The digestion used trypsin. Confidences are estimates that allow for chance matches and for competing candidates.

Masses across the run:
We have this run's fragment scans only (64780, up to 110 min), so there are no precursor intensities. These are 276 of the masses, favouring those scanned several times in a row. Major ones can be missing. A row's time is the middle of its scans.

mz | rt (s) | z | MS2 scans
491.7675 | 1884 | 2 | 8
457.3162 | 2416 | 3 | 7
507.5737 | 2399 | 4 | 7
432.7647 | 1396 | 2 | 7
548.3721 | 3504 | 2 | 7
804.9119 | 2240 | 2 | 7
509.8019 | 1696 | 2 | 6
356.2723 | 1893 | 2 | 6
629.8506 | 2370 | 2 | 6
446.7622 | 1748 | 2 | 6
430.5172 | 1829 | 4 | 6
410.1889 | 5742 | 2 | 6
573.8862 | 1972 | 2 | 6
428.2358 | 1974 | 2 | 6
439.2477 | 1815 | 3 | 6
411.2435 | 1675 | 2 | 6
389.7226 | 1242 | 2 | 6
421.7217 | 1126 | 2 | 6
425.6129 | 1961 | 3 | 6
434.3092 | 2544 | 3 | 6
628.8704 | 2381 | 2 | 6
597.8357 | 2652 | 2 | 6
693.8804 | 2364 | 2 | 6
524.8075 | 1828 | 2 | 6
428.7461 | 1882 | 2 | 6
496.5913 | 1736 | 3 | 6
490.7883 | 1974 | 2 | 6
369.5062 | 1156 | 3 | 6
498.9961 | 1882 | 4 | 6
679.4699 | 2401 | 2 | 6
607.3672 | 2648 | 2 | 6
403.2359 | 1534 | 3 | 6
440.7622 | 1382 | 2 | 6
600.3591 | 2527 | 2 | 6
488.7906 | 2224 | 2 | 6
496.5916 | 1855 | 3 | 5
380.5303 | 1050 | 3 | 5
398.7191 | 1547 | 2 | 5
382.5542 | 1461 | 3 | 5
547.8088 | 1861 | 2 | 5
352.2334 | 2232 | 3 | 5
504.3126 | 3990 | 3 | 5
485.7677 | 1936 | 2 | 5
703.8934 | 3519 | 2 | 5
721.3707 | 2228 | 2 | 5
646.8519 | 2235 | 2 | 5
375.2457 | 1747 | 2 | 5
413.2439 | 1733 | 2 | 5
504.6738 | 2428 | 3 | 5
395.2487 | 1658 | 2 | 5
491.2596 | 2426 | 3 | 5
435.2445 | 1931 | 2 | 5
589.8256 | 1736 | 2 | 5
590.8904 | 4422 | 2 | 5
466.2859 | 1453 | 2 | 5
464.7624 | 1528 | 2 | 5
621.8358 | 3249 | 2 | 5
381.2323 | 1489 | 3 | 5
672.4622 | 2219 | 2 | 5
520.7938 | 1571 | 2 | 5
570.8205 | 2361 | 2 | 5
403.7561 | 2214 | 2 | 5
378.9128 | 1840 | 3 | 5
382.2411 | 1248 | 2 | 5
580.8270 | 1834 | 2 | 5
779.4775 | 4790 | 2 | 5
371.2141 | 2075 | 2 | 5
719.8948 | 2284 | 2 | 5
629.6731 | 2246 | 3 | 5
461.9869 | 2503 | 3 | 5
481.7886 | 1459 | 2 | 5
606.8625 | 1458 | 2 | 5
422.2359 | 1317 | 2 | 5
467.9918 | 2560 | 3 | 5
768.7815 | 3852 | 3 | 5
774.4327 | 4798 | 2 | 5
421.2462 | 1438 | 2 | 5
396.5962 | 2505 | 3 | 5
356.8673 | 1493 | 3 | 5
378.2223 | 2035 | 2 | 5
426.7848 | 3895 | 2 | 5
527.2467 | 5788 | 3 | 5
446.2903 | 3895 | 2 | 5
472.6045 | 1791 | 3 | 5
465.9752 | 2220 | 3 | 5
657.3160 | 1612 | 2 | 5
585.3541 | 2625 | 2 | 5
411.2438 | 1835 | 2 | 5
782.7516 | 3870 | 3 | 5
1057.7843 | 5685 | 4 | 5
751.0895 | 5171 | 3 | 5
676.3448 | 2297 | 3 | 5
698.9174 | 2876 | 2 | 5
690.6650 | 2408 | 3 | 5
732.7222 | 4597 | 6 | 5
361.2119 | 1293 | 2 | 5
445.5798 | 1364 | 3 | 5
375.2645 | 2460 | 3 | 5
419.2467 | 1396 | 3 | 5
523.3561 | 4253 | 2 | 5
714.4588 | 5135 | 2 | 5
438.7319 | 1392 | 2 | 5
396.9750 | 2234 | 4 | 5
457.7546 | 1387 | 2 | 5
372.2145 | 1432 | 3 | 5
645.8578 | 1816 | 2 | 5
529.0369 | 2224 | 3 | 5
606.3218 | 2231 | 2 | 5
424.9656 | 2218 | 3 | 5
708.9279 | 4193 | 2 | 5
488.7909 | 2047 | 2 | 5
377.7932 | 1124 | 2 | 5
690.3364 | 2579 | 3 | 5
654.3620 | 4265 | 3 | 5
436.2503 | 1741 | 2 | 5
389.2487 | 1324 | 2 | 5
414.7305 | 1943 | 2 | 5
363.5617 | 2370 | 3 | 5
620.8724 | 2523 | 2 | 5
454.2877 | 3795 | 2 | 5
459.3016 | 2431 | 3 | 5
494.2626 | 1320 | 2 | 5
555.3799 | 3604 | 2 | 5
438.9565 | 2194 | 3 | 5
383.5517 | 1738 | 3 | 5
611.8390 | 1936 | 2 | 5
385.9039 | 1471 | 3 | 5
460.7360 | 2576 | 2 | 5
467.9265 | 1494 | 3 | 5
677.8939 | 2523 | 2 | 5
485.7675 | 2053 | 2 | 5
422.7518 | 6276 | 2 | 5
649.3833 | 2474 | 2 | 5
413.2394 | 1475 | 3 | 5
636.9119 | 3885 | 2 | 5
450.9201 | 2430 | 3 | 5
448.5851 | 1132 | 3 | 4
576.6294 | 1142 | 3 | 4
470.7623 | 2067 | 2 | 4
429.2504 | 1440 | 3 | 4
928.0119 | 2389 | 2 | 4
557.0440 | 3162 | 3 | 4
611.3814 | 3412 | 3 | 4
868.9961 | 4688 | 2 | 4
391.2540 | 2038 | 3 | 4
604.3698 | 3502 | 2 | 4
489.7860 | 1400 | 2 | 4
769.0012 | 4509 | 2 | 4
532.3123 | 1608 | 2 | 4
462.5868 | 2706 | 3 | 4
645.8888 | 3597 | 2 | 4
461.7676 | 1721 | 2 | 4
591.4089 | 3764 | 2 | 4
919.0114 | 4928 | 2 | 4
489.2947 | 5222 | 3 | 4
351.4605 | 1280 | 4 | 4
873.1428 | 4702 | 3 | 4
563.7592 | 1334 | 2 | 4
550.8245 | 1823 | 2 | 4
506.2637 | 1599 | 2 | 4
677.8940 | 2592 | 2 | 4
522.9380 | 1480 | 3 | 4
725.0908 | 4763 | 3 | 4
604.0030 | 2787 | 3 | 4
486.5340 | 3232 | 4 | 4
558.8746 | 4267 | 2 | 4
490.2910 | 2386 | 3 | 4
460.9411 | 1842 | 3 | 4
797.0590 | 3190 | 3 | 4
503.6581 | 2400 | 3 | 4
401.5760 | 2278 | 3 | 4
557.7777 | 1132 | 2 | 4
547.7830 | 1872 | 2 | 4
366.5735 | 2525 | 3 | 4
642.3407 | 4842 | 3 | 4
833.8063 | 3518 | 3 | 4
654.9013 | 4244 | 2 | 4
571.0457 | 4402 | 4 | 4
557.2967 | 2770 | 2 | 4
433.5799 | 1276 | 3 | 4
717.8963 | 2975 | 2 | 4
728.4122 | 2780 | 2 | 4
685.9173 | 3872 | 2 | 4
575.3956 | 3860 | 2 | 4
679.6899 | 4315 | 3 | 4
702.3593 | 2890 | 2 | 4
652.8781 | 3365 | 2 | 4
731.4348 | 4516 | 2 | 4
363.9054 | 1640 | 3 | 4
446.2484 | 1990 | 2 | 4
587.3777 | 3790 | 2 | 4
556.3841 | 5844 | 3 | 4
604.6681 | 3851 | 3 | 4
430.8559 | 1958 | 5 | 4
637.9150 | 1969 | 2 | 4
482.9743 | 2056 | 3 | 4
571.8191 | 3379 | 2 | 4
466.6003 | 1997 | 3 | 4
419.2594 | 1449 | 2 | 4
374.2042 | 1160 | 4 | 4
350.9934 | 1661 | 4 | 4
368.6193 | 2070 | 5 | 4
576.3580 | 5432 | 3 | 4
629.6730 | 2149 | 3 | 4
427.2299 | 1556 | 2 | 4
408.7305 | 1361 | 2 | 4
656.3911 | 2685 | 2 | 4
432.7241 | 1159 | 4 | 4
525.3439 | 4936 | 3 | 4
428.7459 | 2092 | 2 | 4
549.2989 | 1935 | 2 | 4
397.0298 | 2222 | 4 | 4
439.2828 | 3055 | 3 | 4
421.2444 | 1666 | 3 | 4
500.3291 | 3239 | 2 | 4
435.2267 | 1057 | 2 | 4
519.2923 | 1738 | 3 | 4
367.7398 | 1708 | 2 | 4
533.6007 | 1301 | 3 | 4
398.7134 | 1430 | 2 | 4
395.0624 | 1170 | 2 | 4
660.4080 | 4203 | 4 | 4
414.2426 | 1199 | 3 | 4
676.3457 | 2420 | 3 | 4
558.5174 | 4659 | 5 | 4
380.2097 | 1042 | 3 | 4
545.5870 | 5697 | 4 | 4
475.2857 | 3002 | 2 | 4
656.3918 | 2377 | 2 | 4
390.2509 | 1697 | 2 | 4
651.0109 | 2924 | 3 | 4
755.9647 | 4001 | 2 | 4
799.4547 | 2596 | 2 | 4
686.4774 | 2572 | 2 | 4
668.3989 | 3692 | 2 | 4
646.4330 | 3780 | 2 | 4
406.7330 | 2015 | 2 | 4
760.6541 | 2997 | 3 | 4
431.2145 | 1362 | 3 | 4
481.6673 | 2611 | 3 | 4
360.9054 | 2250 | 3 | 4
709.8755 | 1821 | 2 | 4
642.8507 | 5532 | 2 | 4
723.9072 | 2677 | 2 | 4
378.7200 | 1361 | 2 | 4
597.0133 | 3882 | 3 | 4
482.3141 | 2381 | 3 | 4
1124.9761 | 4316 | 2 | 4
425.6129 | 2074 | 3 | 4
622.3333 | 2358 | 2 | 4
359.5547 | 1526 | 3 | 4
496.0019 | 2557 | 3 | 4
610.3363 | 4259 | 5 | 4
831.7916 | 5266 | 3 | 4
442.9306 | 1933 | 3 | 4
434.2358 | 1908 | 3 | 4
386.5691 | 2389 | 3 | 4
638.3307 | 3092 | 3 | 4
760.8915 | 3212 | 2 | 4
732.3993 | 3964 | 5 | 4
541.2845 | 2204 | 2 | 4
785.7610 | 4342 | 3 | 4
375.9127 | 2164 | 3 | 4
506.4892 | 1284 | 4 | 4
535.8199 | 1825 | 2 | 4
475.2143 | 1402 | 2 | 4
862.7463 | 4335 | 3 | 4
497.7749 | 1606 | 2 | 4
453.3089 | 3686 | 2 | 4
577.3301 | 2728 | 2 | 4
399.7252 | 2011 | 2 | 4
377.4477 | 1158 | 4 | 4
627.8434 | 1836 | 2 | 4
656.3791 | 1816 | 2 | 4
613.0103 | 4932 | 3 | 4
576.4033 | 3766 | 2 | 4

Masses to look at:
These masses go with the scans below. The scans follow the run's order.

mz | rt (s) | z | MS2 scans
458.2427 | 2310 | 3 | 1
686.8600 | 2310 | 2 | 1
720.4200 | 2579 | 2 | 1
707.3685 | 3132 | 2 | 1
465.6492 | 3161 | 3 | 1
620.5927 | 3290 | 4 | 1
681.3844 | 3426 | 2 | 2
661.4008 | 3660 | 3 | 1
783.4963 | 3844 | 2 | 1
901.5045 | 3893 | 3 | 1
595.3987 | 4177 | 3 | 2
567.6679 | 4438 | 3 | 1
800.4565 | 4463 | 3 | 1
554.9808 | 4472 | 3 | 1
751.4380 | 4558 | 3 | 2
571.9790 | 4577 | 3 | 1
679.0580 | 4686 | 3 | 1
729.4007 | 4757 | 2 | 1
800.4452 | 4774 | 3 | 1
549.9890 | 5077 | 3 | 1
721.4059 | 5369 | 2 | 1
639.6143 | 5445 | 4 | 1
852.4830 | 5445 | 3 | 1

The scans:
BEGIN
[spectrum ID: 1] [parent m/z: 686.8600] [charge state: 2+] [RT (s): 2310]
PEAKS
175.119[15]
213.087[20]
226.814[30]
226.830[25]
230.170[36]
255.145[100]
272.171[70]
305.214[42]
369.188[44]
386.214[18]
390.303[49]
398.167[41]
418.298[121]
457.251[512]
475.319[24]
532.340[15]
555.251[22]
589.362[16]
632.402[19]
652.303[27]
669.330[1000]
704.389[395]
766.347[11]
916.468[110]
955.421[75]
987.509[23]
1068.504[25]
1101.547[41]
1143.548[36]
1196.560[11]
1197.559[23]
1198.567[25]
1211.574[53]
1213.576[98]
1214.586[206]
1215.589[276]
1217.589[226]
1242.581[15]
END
Peptide matches:
1) [+304.2071]-LGGGDPDANPR - 0.99
Peak assignments:
175.119: y1+
213.087: int(DP)
255.145: y2-NH3+
272.171: y2+
305.214: whole tag
369.188: y3-NH3+
386.214: y3+
390.303: a1+
398.167: int(PDAN)
418.298: b1+
457.251: y4+
475.319: b2+
532.340: b3+
555.251: y5-NH3+
589.362: b4+
652.303: y6-NH3+
669.330: y6+
704.389: b5+
766.347: y7-H2O+
916.468: b7+
955.421: y10+
987.509: b8+
1101.547: b9+

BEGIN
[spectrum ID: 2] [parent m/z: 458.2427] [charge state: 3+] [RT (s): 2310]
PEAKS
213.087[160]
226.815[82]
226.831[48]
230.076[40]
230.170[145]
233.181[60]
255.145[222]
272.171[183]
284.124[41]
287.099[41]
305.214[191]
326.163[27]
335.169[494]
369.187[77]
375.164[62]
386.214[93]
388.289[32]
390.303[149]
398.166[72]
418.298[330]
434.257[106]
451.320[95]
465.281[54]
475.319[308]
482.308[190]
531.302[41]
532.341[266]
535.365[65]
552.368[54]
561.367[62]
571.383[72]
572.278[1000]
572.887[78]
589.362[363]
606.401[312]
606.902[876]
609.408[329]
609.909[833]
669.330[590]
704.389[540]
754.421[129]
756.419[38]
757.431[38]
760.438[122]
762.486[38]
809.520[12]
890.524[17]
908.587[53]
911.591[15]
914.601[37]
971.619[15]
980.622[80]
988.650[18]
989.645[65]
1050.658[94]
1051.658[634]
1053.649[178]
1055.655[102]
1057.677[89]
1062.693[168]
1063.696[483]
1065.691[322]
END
The same neutral mass as scan 1, in a different charge state and at about the same time. Recurring here: that scan's b1+, b2+, b3+, b4+, b5+, y2+, y3+ and y6+.
Peptide matches:
1) [+304.2071]-LGGGDPDANPR - 0.99
Peak assignments:
213.087: int(DP)
230.076: int(GGD)
255.145: y2-NH3+
272.171: y2+
284.124: int(PDA)
287.099: int(GGGD)
305.214: whole tag
326.163: y6-H2O++
335.169: y6++
369.187: y3-NH3+
386.214: y3+
390.303: a1+
398.166: int(PDAN)
418.298: b1+
475.319: b2+
532.341: b3+
561.367: a4+
572.278: y5+
589.362: b4+
669.330: y6+
704.389: b5+

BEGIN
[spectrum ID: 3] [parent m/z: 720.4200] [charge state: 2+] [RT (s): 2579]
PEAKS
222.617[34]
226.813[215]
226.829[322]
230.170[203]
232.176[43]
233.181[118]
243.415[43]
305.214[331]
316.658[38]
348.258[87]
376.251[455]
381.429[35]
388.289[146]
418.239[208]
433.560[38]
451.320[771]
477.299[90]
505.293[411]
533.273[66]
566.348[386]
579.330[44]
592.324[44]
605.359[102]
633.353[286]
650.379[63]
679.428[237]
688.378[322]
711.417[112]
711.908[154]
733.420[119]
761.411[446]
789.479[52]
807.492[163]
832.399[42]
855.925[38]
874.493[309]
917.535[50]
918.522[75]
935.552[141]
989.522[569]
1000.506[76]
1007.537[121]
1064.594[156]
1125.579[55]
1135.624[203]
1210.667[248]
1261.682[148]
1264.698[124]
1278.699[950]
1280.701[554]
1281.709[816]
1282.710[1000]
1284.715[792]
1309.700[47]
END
Peptide matches:
1) [+304.2071]-AEQQLDK[+304.2071] - 0.99
Peak assignments:
305.214: whole tag
348.258: a1+
376.251: b1+
451.320: y1+
477.299: a2+
505.293: b2+
566.348: y2+
605.359: a3+
633.353: b3+
679.428: y3+
711.417: prec-H2O++
711.908: prec-NH3++
733.420: a4+
761.411: b4+
789.479: y4-H2O+
807.492: y4+
874.493: b5+
917.535: y5-H2O+
918.522: y5-NH3+
935.552: y5+
989.522: b6+
1064.594: y6+

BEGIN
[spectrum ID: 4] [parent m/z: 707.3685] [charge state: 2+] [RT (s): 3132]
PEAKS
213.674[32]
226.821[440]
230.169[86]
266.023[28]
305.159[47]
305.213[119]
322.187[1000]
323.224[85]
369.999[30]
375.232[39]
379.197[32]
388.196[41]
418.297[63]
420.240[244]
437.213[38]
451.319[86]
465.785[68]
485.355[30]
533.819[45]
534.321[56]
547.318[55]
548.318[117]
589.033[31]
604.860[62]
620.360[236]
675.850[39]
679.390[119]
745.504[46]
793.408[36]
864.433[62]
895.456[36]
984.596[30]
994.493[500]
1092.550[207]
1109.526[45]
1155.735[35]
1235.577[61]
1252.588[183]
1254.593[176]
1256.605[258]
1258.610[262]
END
Peptide matches:
1) [+304.2071]-DGNTTAIDFR - 0.75
Peak assignments:
305.159: y2-NH3+
305.213: whole tag
322.187: y2+
420.240: b1+
437.213: y3+
793.408: b5+
864.433: b6+
994.493: y9+
1092.550: b8+

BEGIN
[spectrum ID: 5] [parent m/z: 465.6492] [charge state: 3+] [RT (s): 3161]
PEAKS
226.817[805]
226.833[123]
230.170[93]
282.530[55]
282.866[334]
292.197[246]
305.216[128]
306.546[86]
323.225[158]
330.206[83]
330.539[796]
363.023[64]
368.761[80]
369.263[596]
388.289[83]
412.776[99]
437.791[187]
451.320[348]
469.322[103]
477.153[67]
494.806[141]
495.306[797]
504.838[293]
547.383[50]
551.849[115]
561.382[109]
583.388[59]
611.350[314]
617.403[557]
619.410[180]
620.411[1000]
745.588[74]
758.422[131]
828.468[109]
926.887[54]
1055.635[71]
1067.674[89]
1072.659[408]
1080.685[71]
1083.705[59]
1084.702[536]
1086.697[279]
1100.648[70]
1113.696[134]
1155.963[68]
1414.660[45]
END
Peptide matches:
1) [+304.2071]-K[+304.2071]SLAIVR - 0.45
Peak assignments:
305.216: whole tag
369.263: b1++
412.776: b2++
469.322: b3++
504.838: b4++
561.382: b5++

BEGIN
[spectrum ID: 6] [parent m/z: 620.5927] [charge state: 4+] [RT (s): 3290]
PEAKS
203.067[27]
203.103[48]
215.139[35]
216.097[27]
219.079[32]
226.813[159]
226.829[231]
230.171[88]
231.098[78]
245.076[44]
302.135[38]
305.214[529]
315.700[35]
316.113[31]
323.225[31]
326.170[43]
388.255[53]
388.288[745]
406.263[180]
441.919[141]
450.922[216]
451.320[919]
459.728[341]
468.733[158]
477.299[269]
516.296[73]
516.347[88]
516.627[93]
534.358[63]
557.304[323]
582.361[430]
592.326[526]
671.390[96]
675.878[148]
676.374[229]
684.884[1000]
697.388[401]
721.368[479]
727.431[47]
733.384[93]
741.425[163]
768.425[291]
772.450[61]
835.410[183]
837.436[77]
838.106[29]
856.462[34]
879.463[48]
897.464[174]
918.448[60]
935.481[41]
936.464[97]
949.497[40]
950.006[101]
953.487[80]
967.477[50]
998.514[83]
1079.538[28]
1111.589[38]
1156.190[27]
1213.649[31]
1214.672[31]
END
Peptide matches:
1) [+304.2071]-TADENTK[+304.2071]LTEADMK[+304.2071] - 0.99
Peak assignments:
203.103: int(TE-CO)
215.139: int(LT)
216.097: int(NT)
231.098: int(TE)
245.076: int(DE)
302.135: int(TEA)
305.214: whole tag
316.113: int(ADE)
406.263: b1+
451.320: y1+
477.299: b2+
516.347: int(TK[+304.2071]-H2O)
534.358: int(TK[+304.2071])
582.361: y2+
592.326: b3+
675.878: b7-H2O++
676.374: b7-NH3++
684.884: b7++
697.388: y3+
721.368: b4+
741.425: b8++
768.425: y4+
772.450: y8++
835.410: b5+
879.463: y5-H2O+
897.464: y5+
918.448: b6-H2O+
936.464: b6+
949.497: b12++
998.514: y6+
1111.589: y7+

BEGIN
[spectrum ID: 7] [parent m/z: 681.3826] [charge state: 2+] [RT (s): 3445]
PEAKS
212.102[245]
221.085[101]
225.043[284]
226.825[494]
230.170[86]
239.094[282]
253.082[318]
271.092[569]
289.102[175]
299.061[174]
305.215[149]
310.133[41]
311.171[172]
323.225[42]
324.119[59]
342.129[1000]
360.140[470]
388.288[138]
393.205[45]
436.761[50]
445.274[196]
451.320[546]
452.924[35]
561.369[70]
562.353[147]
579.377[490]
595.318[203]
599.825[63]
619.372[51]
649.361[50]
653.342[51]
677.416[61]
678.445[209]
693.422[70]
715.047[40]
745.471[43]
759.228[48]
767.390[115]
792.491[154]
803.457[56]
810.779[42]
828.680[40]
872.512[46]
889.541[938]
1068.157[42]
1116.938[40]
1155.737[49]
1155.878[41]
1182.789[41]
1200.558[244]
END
Peptide matches: none found

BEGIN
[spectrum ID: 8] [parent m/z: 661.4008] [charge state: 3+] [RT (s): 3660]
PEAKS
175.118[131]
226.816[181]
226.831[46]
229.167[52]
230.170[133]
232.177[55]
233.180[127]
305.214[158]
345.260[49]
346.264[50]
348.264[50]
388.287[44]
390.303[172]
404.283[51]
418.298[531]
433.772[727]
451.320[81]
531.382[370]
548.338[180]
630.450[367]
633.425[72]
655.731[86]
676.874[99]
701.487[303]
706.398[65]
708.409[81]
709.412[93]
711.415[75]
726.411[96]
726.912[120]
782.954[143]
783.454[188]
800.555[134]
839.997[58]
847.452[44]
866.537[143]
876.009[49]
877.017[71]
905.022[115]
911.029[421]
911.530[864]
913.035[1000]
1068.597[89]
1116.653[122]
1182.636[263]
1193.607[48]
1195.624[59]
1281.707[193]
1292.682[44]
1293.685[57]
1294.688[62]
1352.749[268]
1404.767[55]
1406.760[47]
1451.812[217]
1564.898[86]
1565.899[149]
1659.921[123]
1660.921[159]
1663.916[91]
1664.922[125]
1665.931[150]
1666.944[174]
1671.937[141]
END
Peptide matches:
1) [+304.2071]-LIVAVNSDASTK[+304.2071]R - 0.99
Peak assignments:
175.118: y1+
305.214: whole tag
390.303: a1+
418.298: b1+
433.772: y5++
531.382: b2+
630.450: b3+
655.731: prec-NH3+++
676.874: y10++
701.487: b4+
726.411: y11++
726.912: y11++ isotope
782.954: y12++
783.454: y12++ isotope
800.555: b5+
866.537: y5+
1068.597: y7+
1116.653: b8+
1182.636: y8+
1281.707: y9+
1352.749: y10+
1451.812: y11+
1564.898: y12+
1565.899: y12+ isotope

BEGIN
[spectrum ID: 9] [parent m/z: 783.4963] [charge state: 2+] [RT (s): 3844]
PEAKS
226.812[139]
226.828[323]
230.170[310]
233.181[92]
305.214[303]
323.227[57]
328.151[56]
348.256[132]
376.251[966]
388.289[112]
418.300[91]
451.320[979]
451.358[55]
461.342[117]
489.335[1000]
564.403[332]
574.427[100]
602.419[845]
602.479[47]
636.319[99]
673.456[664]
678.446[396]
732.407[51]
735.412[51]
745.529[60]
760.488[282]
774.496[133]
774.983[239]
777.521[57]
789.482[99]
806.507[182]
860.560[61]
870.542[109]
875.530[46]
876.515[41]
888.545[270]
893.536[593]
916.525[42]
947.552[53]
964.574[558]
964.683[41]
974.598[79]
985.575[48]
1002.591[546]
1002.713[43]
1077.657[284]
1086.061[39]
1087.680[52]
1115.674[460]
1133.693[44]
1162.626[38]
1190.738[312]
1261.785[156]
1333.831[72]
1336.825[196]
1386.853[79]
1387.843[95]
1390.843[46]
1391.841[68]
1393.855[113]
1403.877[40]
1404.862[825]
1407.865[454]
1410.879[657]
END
Peptide matches:
1) [+304.2071]-ALLASQNIK[+304.2071] - 0.99
Peak assignments:
305.214: whole tag
348.256: a1+
376.251: b1+
451.320: y1+
461.342: a2+
489.335: b2+
564.403: y2+
574.427: a3+
602.419: b3+
673.456: b4+
678.446: y3+
760.488: b5+
774.496: prec-H2O++
774.983: prec-NH3++
789.482: y4-NH3+
806.507: y4+
870.542: b6-H2O+
875.530: y5-H2O+
876.515: y5-NH3+
888.545: b6+
893.536: y5+
947.552: y6-NH3+
964.574: y6+
974.598: a7+
1002.591: b7+
1077.657: y7+
1087.680: a8+
1115.674: b8+
1190.738: y8+

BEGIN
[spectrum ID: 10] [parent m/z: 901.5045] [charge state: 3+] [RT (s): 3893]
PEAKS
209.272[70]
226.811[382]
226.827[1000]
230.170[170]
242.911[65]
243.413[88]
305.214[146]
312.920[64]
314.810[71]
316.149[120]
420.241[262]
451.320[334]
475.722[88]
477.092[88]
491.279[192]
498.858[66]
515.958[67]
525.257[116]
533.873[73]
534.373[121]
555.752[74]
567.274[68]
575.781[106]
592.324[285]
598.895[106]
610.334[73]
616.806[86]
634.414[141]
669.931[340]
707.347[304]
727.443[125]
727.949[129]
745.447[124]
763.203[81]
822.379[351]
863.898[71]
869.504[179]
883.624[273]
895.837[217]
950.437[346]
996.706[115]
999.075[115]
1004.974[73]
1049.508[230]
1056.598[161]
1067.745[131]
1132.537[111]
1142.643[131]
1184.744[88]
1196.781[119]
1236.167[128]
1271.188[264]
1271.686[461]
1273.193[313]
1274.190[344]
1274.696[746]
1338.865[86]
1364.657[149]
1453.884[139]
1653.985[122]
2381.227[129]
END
Peptide matches:
1) [+304.2071]-DATN[+0.9840]DQVTVDAAEAIK[+304.2071]K[+304.2071] - 0.98
Peak assignments:
305.214: whole tag
316.149: int(TVD)
420.241: b1+
451.320: y1+
491.279: b2+
498.858: y3++
534.373: y4++
592.324: b3+
598.895: y5++
634.414: y6++
669.931: y7++
707.347: b4+
727.443: y8++
727.949: y8++ isotope
822.379: b5+
883.624: y2+
895.837: prec-NH3+++
950.437: b6+
996.706: y3+
1049.508: b7+
1067.745: y4+
1132.537: b8-H2O+
1196.781: y5+
1338.865: y7+
1364.657: b10+
1453.884: y8+
1653.985: y10+

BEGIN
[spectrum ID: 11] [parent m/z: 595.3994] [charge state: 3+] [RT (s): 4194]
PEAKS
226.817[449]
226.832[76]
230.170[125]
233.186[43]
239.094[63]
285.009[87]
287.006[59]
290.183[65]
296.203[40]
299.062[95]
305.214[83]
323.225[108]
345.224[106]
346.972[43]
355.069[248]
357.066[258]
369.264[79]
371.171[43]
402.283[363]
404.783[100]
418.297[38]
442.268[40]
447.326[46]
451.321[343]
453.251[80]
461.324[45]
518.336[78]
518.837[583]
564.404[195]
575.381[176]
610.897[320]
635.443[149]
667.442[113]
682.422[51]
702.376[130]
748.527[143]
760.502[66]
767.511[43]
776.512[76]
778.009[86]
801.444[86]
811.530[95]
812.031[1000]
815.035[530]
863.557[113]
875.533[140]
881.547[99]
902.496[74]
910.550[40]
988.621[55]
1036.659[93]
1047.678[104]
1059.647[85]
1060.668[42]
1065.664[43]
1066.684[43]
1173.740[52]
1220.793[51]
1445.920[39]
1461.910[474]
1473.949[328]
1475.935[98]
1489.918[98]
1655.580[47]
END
Peptide matches:
1) [+304.2071]-K[+304.2071]ALDLALK[+304.2071] - 0.99
Peak assignments:
305.214: whole tag
369.264: b1++
404.783: b2++
451.321: y1+
461.324: b3++
518.837: b4++
564.404: y2+
575.381: b5++
610.897: b6++
635.443: y3+
667.442: b7++
748.527: y4+
863.557: y5+
1036.659: b4+
1047.678: y7+
1220.793: b6+

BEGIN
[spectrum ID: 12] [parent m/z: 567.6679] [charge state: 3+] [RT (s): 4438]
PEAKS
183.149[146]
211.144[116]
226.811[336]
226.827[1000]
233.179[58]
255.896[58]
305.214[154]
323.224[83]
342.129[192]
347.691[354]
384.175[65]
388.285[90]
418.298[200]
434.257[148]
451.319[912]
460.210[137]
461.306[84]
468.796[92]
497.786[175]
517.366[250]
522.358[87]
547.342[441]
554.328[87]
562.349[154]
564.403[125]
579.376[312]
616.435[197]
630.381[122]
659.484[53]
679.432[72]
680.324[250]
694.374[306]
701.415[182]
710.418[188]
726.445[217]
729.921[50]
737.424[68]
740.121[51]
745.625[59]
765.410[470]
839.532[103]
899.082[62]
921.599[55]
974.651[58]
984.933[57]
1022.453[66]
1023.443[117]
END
Peptide matches:
1) [+304.2071]-EIM[+15.9949]APLFQK[+304.2071] - 0.99
Peak assignments:
305.214: whole tag
434.257: b1+
451.319: y1+
468.796: y5++
547.342: b2+
562.349: y2-NH3+
579.376: y2+
630.381: b3-CH4SO+
694.374: b3+
701.415: b4-CH4SO+
726.445: y3+
765.410: b4+
839.532: y4+

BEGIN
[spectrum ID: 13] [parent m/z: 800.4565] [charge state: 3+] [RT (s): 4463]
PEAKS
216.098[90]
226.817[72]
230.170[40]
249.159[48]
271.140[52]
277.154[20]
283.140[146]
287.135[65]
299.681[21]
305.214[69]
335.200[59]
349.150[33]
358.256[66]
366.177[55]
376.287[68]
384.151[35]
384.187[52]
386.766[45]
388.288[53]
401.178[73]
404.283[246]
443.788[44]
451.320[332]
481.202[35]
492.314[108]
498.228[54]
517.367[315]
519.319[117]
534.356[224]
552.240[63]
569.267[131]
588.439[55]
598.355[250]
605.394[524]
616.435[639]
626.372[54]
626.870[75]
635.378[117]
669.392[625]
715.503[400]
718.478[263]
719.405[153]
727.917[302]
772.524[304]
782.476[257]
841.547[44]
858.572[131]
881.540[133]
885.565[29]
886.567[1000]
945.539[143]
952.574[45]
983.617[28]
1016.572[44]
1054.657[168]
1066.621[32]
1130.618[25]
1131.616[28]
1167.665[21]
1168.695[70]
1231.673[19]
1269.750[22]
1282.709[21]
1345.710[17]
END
Peptide matches:
1) [+304.2071]-VLVVGNPANTNAYIAM[+15.9949]K[+304.2071] - 0.99
Peak assignments:
216.098: int(NT)
249.159: int(YI-CO)
271.140: int(VGN)
277.154: int(YI)
283.140: int(NPA)
287.135: int(ANT)
299.681: y2++
305.214: whole tag
335.200: y3++
349.150: int(NAY)
376.287: a1+
384.187: int(PANT)
401.178: int(ANTN)
404.283: b1+
451.320: y1+
498.228: int(PANTN)
517.367: b2+
534.356: y2-CH4SO+
569.267: int(PANTNA)
588.439: a3+
598.355: y2+
605.394: y3-CH4SO+
616.435: b3+
669.392: y3+
715.503: b4+
718.478: y4-CH4SO+
772.524: b5+
782.476: y4+
858.572: a6+
881.540: y5-CH4SO+
886.567: b6+
945.539: y5+
952.574: y6-CH4SO+
983.617: b7+
1016.572: y6+
1054.657: b8+
1066.621: y7-CH4SO+
1130.618: y7+
1131.616: y7+ isotope
1167.665: y8-CH4SO+
1168.695: b9+
1231.673: y8+
1269.750: b10+
1345.710: y9+

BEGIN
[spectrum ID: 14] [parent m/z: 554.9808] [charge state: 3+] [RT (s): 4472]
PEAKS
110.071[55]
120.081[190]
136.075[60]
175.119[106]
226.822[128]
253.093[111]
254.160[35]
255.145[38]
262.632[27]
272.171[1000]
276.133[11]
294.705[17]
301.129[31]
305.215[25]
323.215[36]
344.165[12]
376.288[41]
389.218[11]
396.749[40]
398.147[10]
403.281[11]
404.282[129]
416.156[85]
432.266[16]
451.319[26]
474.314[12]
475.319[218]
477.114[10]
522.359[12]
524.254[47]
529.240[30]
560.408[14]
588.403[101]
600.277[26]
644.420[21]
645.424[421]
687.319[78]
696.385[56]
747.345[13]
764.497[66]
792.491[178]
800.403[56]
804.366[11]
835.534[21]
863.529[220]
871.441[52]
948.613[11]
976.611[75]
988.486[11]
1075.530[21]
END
Peptide matches:
1) [+304.2071]-VALGFALYHDPR - 0.99
Peak assignments:
110.071: Imm-H
120.081: Imm-F
136.075: Imm-Y
175.119: y1+
253.093: int(HD)
254.160: y2-H2O+
255.145: y2-NH3+
262.632: y4++
272.171: y2+
276.133: int(GFA)
301.129: int(YH)
305.215: whole tag
344.165: y5++
376.288: a1+
389.218: int(ALGF)
404.282: b1+
416.156: int(YHD)
475.319: b2+
524.254: y4+
529.240: int(LYHD)
560.408: a3+
588.403: b3+
645.424: b4+
687.319: y5+
696.385: b10++
764.497: a5+
792.491: b5+
800.403: y6+
835.534: a6+
863.529: b6+
871.441: y7+
948.613: a7+
976.611: b7+
1075.530: y9+

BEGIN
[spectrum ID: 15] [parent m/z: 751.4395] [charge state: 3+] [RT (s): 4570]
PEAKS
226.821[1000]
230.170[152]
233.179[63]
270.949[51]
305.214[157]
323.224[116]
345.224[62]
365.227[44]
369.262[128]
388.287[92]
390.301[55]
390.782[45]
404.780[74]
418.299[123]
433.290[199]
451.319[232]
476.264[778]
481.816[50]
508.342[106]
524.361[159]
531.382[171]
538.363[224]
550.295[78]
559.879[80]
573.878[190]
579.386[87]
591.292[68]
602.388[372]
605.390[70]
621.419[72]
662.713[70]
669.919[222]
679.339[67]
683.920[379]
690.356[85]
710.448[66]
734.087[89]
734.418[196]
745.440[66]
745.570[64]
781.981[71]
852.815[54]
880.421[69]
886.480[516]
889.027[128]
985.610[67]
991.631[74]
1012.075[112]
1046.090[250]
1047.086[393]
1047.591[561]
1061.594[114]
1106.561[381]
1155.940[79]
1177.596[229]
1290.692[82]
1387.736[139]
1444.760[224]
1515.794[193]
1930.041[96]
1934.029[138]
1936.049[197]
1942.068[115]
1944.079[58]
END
Peptide matches:
1) [+304.2071]-K[+304.2071]AGPLAGYPVVDMGIR - 0.99
Peak assignments:
305.214: whole tag
345.224: y3+
369.262: b1++
404.780: b2++
433.290: b3++
476.264: y4+
481.816: b4++
538.363: b5++
573.878: b6++
591.292: y5+
602.388: b7++
683.920: b8++
690.356: y6+
745.440: prec-H2O+++
781.981: b10++
886.480: y8+
889.027: b12++
1106.561: y10+
1177.596: y11+
1290.692: y12+
1387.736: y13+
1444.760: y14+
1515.794: y15+

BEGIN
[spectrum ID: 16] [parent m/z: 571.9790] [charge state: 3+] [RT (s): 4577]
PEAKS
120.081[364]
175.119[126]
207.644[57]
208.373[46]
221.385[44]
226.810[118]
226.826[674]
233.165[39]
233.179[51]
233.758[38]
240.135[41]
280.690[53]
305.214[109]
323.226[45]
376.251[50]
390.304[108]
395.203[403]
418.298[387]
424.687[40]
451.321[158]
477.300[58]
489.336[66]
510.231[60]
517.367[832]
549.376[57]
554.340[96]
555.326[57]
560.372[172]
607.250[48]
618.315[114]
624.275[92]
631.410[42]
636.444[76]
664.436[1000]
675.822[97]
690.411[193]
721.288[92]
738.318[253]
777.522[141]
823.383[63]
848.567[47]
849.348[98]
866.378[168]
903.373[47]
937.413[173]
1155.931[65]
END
Peptide matches:
1) [+304.2071]-LVFLAQNNDGYR - 0.99
Peak assignments:
120.081: Imm-F
175.119: y1+
305.214: whole tag
390.304: a1+
395.203: y3+
418.298: b1+
424.687: y7-H2O++
510.231: y4+
517.367: b2+
607.250: y5-NH3+
624.275: y5+
636.444: a3+
664.436: b3+
721.288: y6-NH3+
738.318: y6+
777.522: b4+
849.348: y7-NH3+
866.378: y7+
937.413: y8+

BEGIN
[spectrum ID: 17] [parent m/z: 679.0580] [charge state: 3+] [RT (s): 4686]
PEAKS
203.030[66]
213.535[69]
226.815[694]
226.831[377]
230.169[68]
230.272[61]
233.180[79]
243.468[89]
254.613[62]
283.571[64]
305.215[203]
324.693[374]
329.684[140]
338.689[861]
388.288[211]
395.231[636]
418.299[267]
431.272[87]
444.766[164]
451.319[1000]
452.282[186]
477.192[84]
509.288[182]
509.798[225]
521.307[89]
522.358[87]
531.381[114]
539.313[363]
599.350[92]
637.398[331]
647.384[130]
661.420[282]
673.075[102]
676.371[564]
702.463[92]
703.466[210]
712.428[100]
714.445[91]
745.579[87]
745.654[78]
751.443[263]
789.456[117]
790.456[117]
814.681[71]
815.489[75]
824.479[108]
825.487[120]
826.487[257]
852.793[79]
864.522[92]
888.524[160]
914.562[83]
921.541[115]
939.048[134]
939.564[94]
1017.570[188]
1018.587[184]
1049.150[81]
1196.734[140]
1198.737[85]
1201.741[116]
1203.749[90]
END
Peptide matches:
1) [+304.2071]-FSHLVEPGLNWK[+304.2071] - 0.99
Peak assignments:
305.215: whole tag
329.684: b3-H2O++
338.689: b3++
395.231: b4++
444.766: b5++
451.319: y1+
452.282: b1+
509.288: b6++
509.798: y6++
521.307: b2-H2O+
539.313: b2+
637.398: y2+
676.371: b3+
751.443: y3+
789.456: b4+
790.456: b4+ isotope
864.522: y4+
888.524: b5+
921.541: y5+
1017.570: b6+

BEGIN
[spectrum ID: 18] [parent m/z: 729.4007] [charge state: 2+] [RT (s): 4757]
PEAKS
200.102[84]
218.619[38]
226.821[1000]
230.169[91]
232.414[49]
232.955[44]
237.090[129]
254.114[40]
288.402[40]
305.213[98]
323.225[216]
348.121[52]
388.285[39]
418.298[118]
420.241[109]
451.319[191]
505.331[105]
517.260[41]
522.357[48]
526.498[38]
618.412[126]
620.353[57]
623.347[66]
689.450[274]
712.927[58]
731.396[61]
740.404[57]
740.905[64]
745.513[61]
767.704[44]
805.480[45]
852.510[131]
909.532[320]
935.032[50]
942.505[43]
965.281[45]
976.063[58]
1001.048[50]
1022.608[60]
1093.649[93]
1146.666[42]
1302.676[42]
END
Peptide matches:
1) [+304.2071]-LSIAYGIAQAM[+15.9949] - 0.99
Peak assignments:
237.090: y2+
305.213: whole tag
348.121: y3-NH3+
418.298: b1+
505.331: b2+
618.412: b3+
689.450: b4+
852.510: b5+
909.532: b6+
1022.608: b7+
1093.649: b8+

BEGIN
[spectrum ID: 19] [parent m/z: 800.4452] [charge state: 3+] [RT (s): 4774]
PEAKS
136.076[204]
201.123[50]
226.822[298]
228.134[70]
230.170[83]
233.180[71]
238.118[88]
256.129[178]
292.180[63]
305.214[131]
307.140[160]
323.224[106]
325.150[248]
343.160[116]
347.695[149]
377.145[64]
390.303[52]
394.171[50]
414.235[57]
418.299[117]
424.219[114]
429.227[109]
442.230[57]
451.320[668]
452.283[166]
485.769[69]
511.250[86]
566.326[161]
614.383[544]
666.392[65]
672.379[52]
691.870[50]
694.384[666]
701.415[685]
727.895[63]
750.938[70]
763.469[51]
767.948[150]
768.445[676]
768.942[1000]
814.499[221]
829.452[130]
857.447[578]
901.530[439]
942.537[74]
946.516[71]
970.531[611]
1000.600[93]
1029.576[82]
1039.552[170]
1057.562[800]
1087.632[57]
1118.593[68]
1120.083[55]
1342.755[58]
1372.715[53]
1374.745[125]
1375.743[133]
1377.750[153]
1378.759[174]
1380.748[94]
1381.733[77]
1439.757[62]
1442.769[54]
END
Peptide matches:
1) [+304.2071]-FNQYLSPGTSVSLSYK[+304.2071] - 0.90
Peak assignments:
136.076: Imm-Y
201.123: int(LS)
238.118: int(PGT-H2O)
256.129: int(PGT)
305.214: whole tag
343.160: int(SPGT)
442.230: int(PGTSV)
451.320: y1+
452.283: b1+
566.326: b2+
614.383: y2+
666.392: a3+
694.384: b3+
701.415: y3+
814.499: y4+
829.452: a4+
857.447: b4+
901.530: y5+
942.537: a5+
970.531: b5+
1000.600: y6+
1039.552: b6-H2O+
1057.562: b6+
1087.632: y7+
1342.755: y10+

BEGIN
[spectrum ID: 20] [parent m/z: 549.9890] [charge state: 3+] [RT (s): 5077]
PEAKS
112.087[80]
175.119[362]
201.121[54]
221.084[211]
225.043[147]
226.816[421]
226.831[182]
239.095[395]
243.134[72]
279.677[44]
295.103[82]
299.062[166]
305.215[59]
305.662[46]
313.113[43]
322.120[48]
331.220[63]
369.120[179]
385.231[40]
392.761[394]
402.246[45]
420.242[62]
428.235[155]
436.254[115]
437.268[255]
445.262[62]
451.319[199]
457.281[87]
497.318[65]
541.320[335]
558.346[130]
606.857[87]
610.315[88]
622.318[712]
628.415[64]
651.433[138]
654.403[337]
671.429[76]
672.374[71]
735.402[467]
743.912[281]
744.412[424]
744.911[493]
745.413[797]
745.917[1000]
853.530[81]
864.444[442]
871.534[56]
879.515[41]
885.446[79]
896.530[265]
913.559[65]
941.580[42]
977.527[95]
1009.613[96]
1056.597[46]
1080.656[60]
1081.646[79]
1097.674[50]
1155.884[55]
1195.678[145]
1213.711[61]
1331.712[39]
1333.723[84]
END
Peptide matches:
1) [+304.2071]-MDALELLINRR - 0.99
Peak assignments:
112.087: Imm-R-NH3
175.119: y1+
243.134: int(LE)
279.677: y4++
305.215: whole tag
331.220: y2+
392.761: y6++
428.235: y3-NH3+
436.254: b1+
445.262: y3+
457.281: y7++
497.318: int(LINR)
541.320: y4-NH3+
558.346: y4+
606.857: y10++
622.318: b3+
654.403: y5-NH3+
671.429: y5+
735.402: b4+
864.444: b5+
896.530: y7-NH3+
913.559: y7+
977.527: b6+
1009.613: y8-NH3+
1080.656: y9-NH3+
1097.674: y9+
1195.678: y10-NH3+

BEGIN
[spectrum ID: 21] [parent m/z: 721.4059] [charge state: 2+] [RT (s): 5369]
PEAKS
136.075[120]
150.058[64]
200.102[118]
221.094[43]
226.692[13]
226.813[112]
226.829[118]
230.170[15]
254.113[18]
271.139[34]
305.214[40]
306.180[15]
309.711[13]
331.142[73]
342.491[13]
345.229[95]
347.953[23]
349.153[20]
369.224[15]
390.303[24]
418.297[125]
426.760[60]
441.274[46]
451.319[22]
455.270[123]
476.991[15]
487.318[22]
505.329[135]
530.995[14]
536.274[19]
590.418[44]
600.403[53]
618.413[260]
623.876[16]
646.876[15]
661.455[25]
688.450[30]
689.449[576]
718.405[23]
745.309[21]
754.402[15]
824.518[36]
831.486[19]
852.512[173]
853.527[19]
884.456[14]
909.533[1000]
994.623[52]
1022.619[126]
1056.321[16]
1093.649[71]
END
Relative to scan 18, this peptide measures about 15.99 Da lighter. Recurring here: scan 18's b1+, b2+, b3+, b4+, b5+, b6+, b7+ and b8+. Moved by the same mass: that scan's y2+ to 221.094.
Peptide matches:
1) [+304.2071]-LSIAYGIAQAM - 0.99
Peak assignments:
136.075: Imm-Y
150.058: y1+
200.102: int(AQ)
221.094: y2+
271.139: int(AQA)
305.214: whole tag
331.142: y3-H2O+
349.153: y3+
390.303: a1+
418.297: b1+
487.318: b2-H2O+
505.329: b2+
590.418: a3+
600.403: b3-H2O+
618.413: b3+
661.455: a4+
689.449: b4+
824.518: a5+
852.512: b5+
909.533: b6+
994.623: a7+
1022.619: b7+
1093.649: b8+

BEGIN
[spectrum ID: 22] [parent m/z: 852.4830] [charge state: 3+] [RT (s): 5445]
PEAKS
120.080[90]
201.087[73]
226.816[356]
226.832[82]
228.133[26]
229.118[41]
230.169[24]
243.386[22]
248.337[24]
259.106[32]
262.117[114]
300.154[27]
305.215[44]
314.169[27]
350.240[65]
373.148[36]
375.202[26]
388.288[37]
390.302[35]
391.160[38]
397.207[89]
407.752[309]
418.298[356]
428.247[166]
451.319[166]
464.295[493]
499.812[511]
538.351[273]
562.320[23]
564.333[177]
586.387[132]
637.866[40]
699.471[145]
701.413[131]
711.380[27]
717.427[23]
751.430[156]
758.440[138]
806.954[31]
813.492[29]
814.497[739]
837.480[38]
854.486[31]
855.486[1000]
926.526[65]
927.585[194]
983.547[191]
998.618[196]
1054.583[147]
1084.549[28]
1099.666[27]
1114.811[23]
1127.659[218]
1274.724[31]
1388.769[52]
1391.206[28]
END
Peptide matches:
1) [+304.2071]-LPALDLAEFNIAGAPGYSK[+304.2071] - 0.99
Peak assignments:
120.080: Imm-F
201.087: int(AE)
228.133: int(NI)
229.118: int(LD)
262.117: int(FN)
300.154: int(ALD)
305.215: whole tag
314.169: int(LAE)
373.148: int(EFN-H2O)
375.202: int(FNI)
390.302: a1+
391.160: int(EFN)
397.207: int(PALD)
418.298: b1+
428.247: y5++
451.319: y1+
538.351: y2+
586.387: b3+
699.471: b4+
701.413: y3+
758.440: y4+
814.497: b5+
837.480: y5-H2O+
855.486: y5+
926.526: y6+
927.585: b6+
983.547: y7+
998.618: b7+
1054.583: y8+
1099.666: a8+
1127.659: b8+
1274.724: b9+
1388.769: b10+

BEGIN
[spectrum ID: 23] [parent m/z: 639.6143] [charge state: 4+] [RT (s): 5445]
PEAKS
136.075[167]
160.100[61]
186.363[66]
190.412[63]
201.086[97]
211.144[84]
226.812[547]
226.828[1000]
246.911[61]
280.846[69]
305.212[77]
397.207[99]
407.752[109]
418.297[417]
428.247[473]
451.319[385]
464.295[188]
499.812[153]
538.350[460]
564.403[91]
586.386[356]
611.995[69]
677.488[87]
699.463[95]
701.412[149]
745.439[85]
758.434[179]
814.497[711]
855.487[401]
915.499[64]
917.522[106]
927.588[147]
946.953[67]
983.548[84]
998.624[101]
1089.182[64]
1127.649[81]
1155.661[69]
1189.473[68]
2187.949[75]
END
The same neutral mass as scan 22, in a different charge state and at about the same time. The peaks in common include that scan's b7+, y1+, y2+, y3+, y4+, y5+, y5++ and y7+.
Peptide matches:
1) [+304.2071]-LPALDLAEFNIAGAPGYSK[+304.2071] - 0.99
Peak assignments:
136.075: Imm-Y
201.086: int(AE)
305.212: whole tag
397.207: int(PALD)
418.297: b1+
428.247: y5++
451.319: y1+
538.350: y2+
586.386: b3+
699.463: b4+
701.412: y3+
758.434: y4+
814.497: b5+
855.487: y5+
927.588: b6+
983.548: y7+
998.624: b7+

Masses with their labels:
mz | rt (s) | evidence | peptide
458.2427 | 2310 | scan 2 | [+304.2071]-LGGGDPDANPR
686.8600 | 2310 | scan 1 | [+304.2071]-LGGGDPDANPR
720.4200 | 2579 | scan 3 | [+304.2071]-AEQQLDK[+304.2071]
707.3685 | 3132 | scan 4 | [+304.2071]-DGNTTAIDFR (uncertain)
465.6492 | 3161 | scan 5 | [+304.2071]-K[+304.2071]SLAIVR (only a guess)
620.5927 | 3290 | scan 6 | [+304.2071]-TADENTK[+304.2071]LTEADMK[+304.2071]
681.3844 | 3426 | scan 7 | unknown
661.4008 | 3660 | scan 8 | [+304.2071]-LIVAVNSDASTK[+304.2071]R
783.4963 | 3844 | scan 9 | [+304.2071]-ALLASQNIK[+304.2071]
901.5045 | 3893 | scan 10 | [+304.2071]-DATN[+0.9840]DQVTVDAAEAIK[+304.2071]K[+304.2071]
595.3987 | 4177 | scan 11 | [+304.2071]-K[+304.2071]ALDLALK[+304.2071]
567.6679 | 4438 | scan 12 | [+304.2071]-EIM[+15.9949]APLFQK[+304.2071]
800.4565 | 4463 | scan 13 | [+304.2071]-VLVVGNPANTNAYIAM[+15.9949]K[+304.2071]
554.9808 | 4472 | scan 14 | [+304.2071]-VALGFALYHDPR
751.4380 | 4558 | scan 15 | [+304.2071]-K[+304.2071]AGPLAGYPVVDMGIR
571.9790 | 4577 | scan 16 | [+304.2071]-LVFLAQNNDGYR
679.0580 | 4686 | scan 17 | [+304.2071]-FSHLVEPGLNWK[+304.2071]
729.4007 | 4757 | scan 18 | [+304.2071]-LSIAYGIAQAM[+15.9949]
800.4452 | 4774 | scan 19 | [+304.2071]-FNQYLSPGTSVSLSYK[+304.2071]
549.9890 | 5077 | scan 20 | [+304.2071]-MDALELLINRR
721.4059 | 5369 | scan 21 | [+304.2071]-LSIAYGIAQAM
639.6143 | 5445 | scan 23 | [+304.2071]-LPALDLAEFNIAGAPGYSK[+304.2071]
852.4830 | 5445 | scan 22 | [+304.2071]-LPALDLAEFNIAGAPGYSK[+304.2071]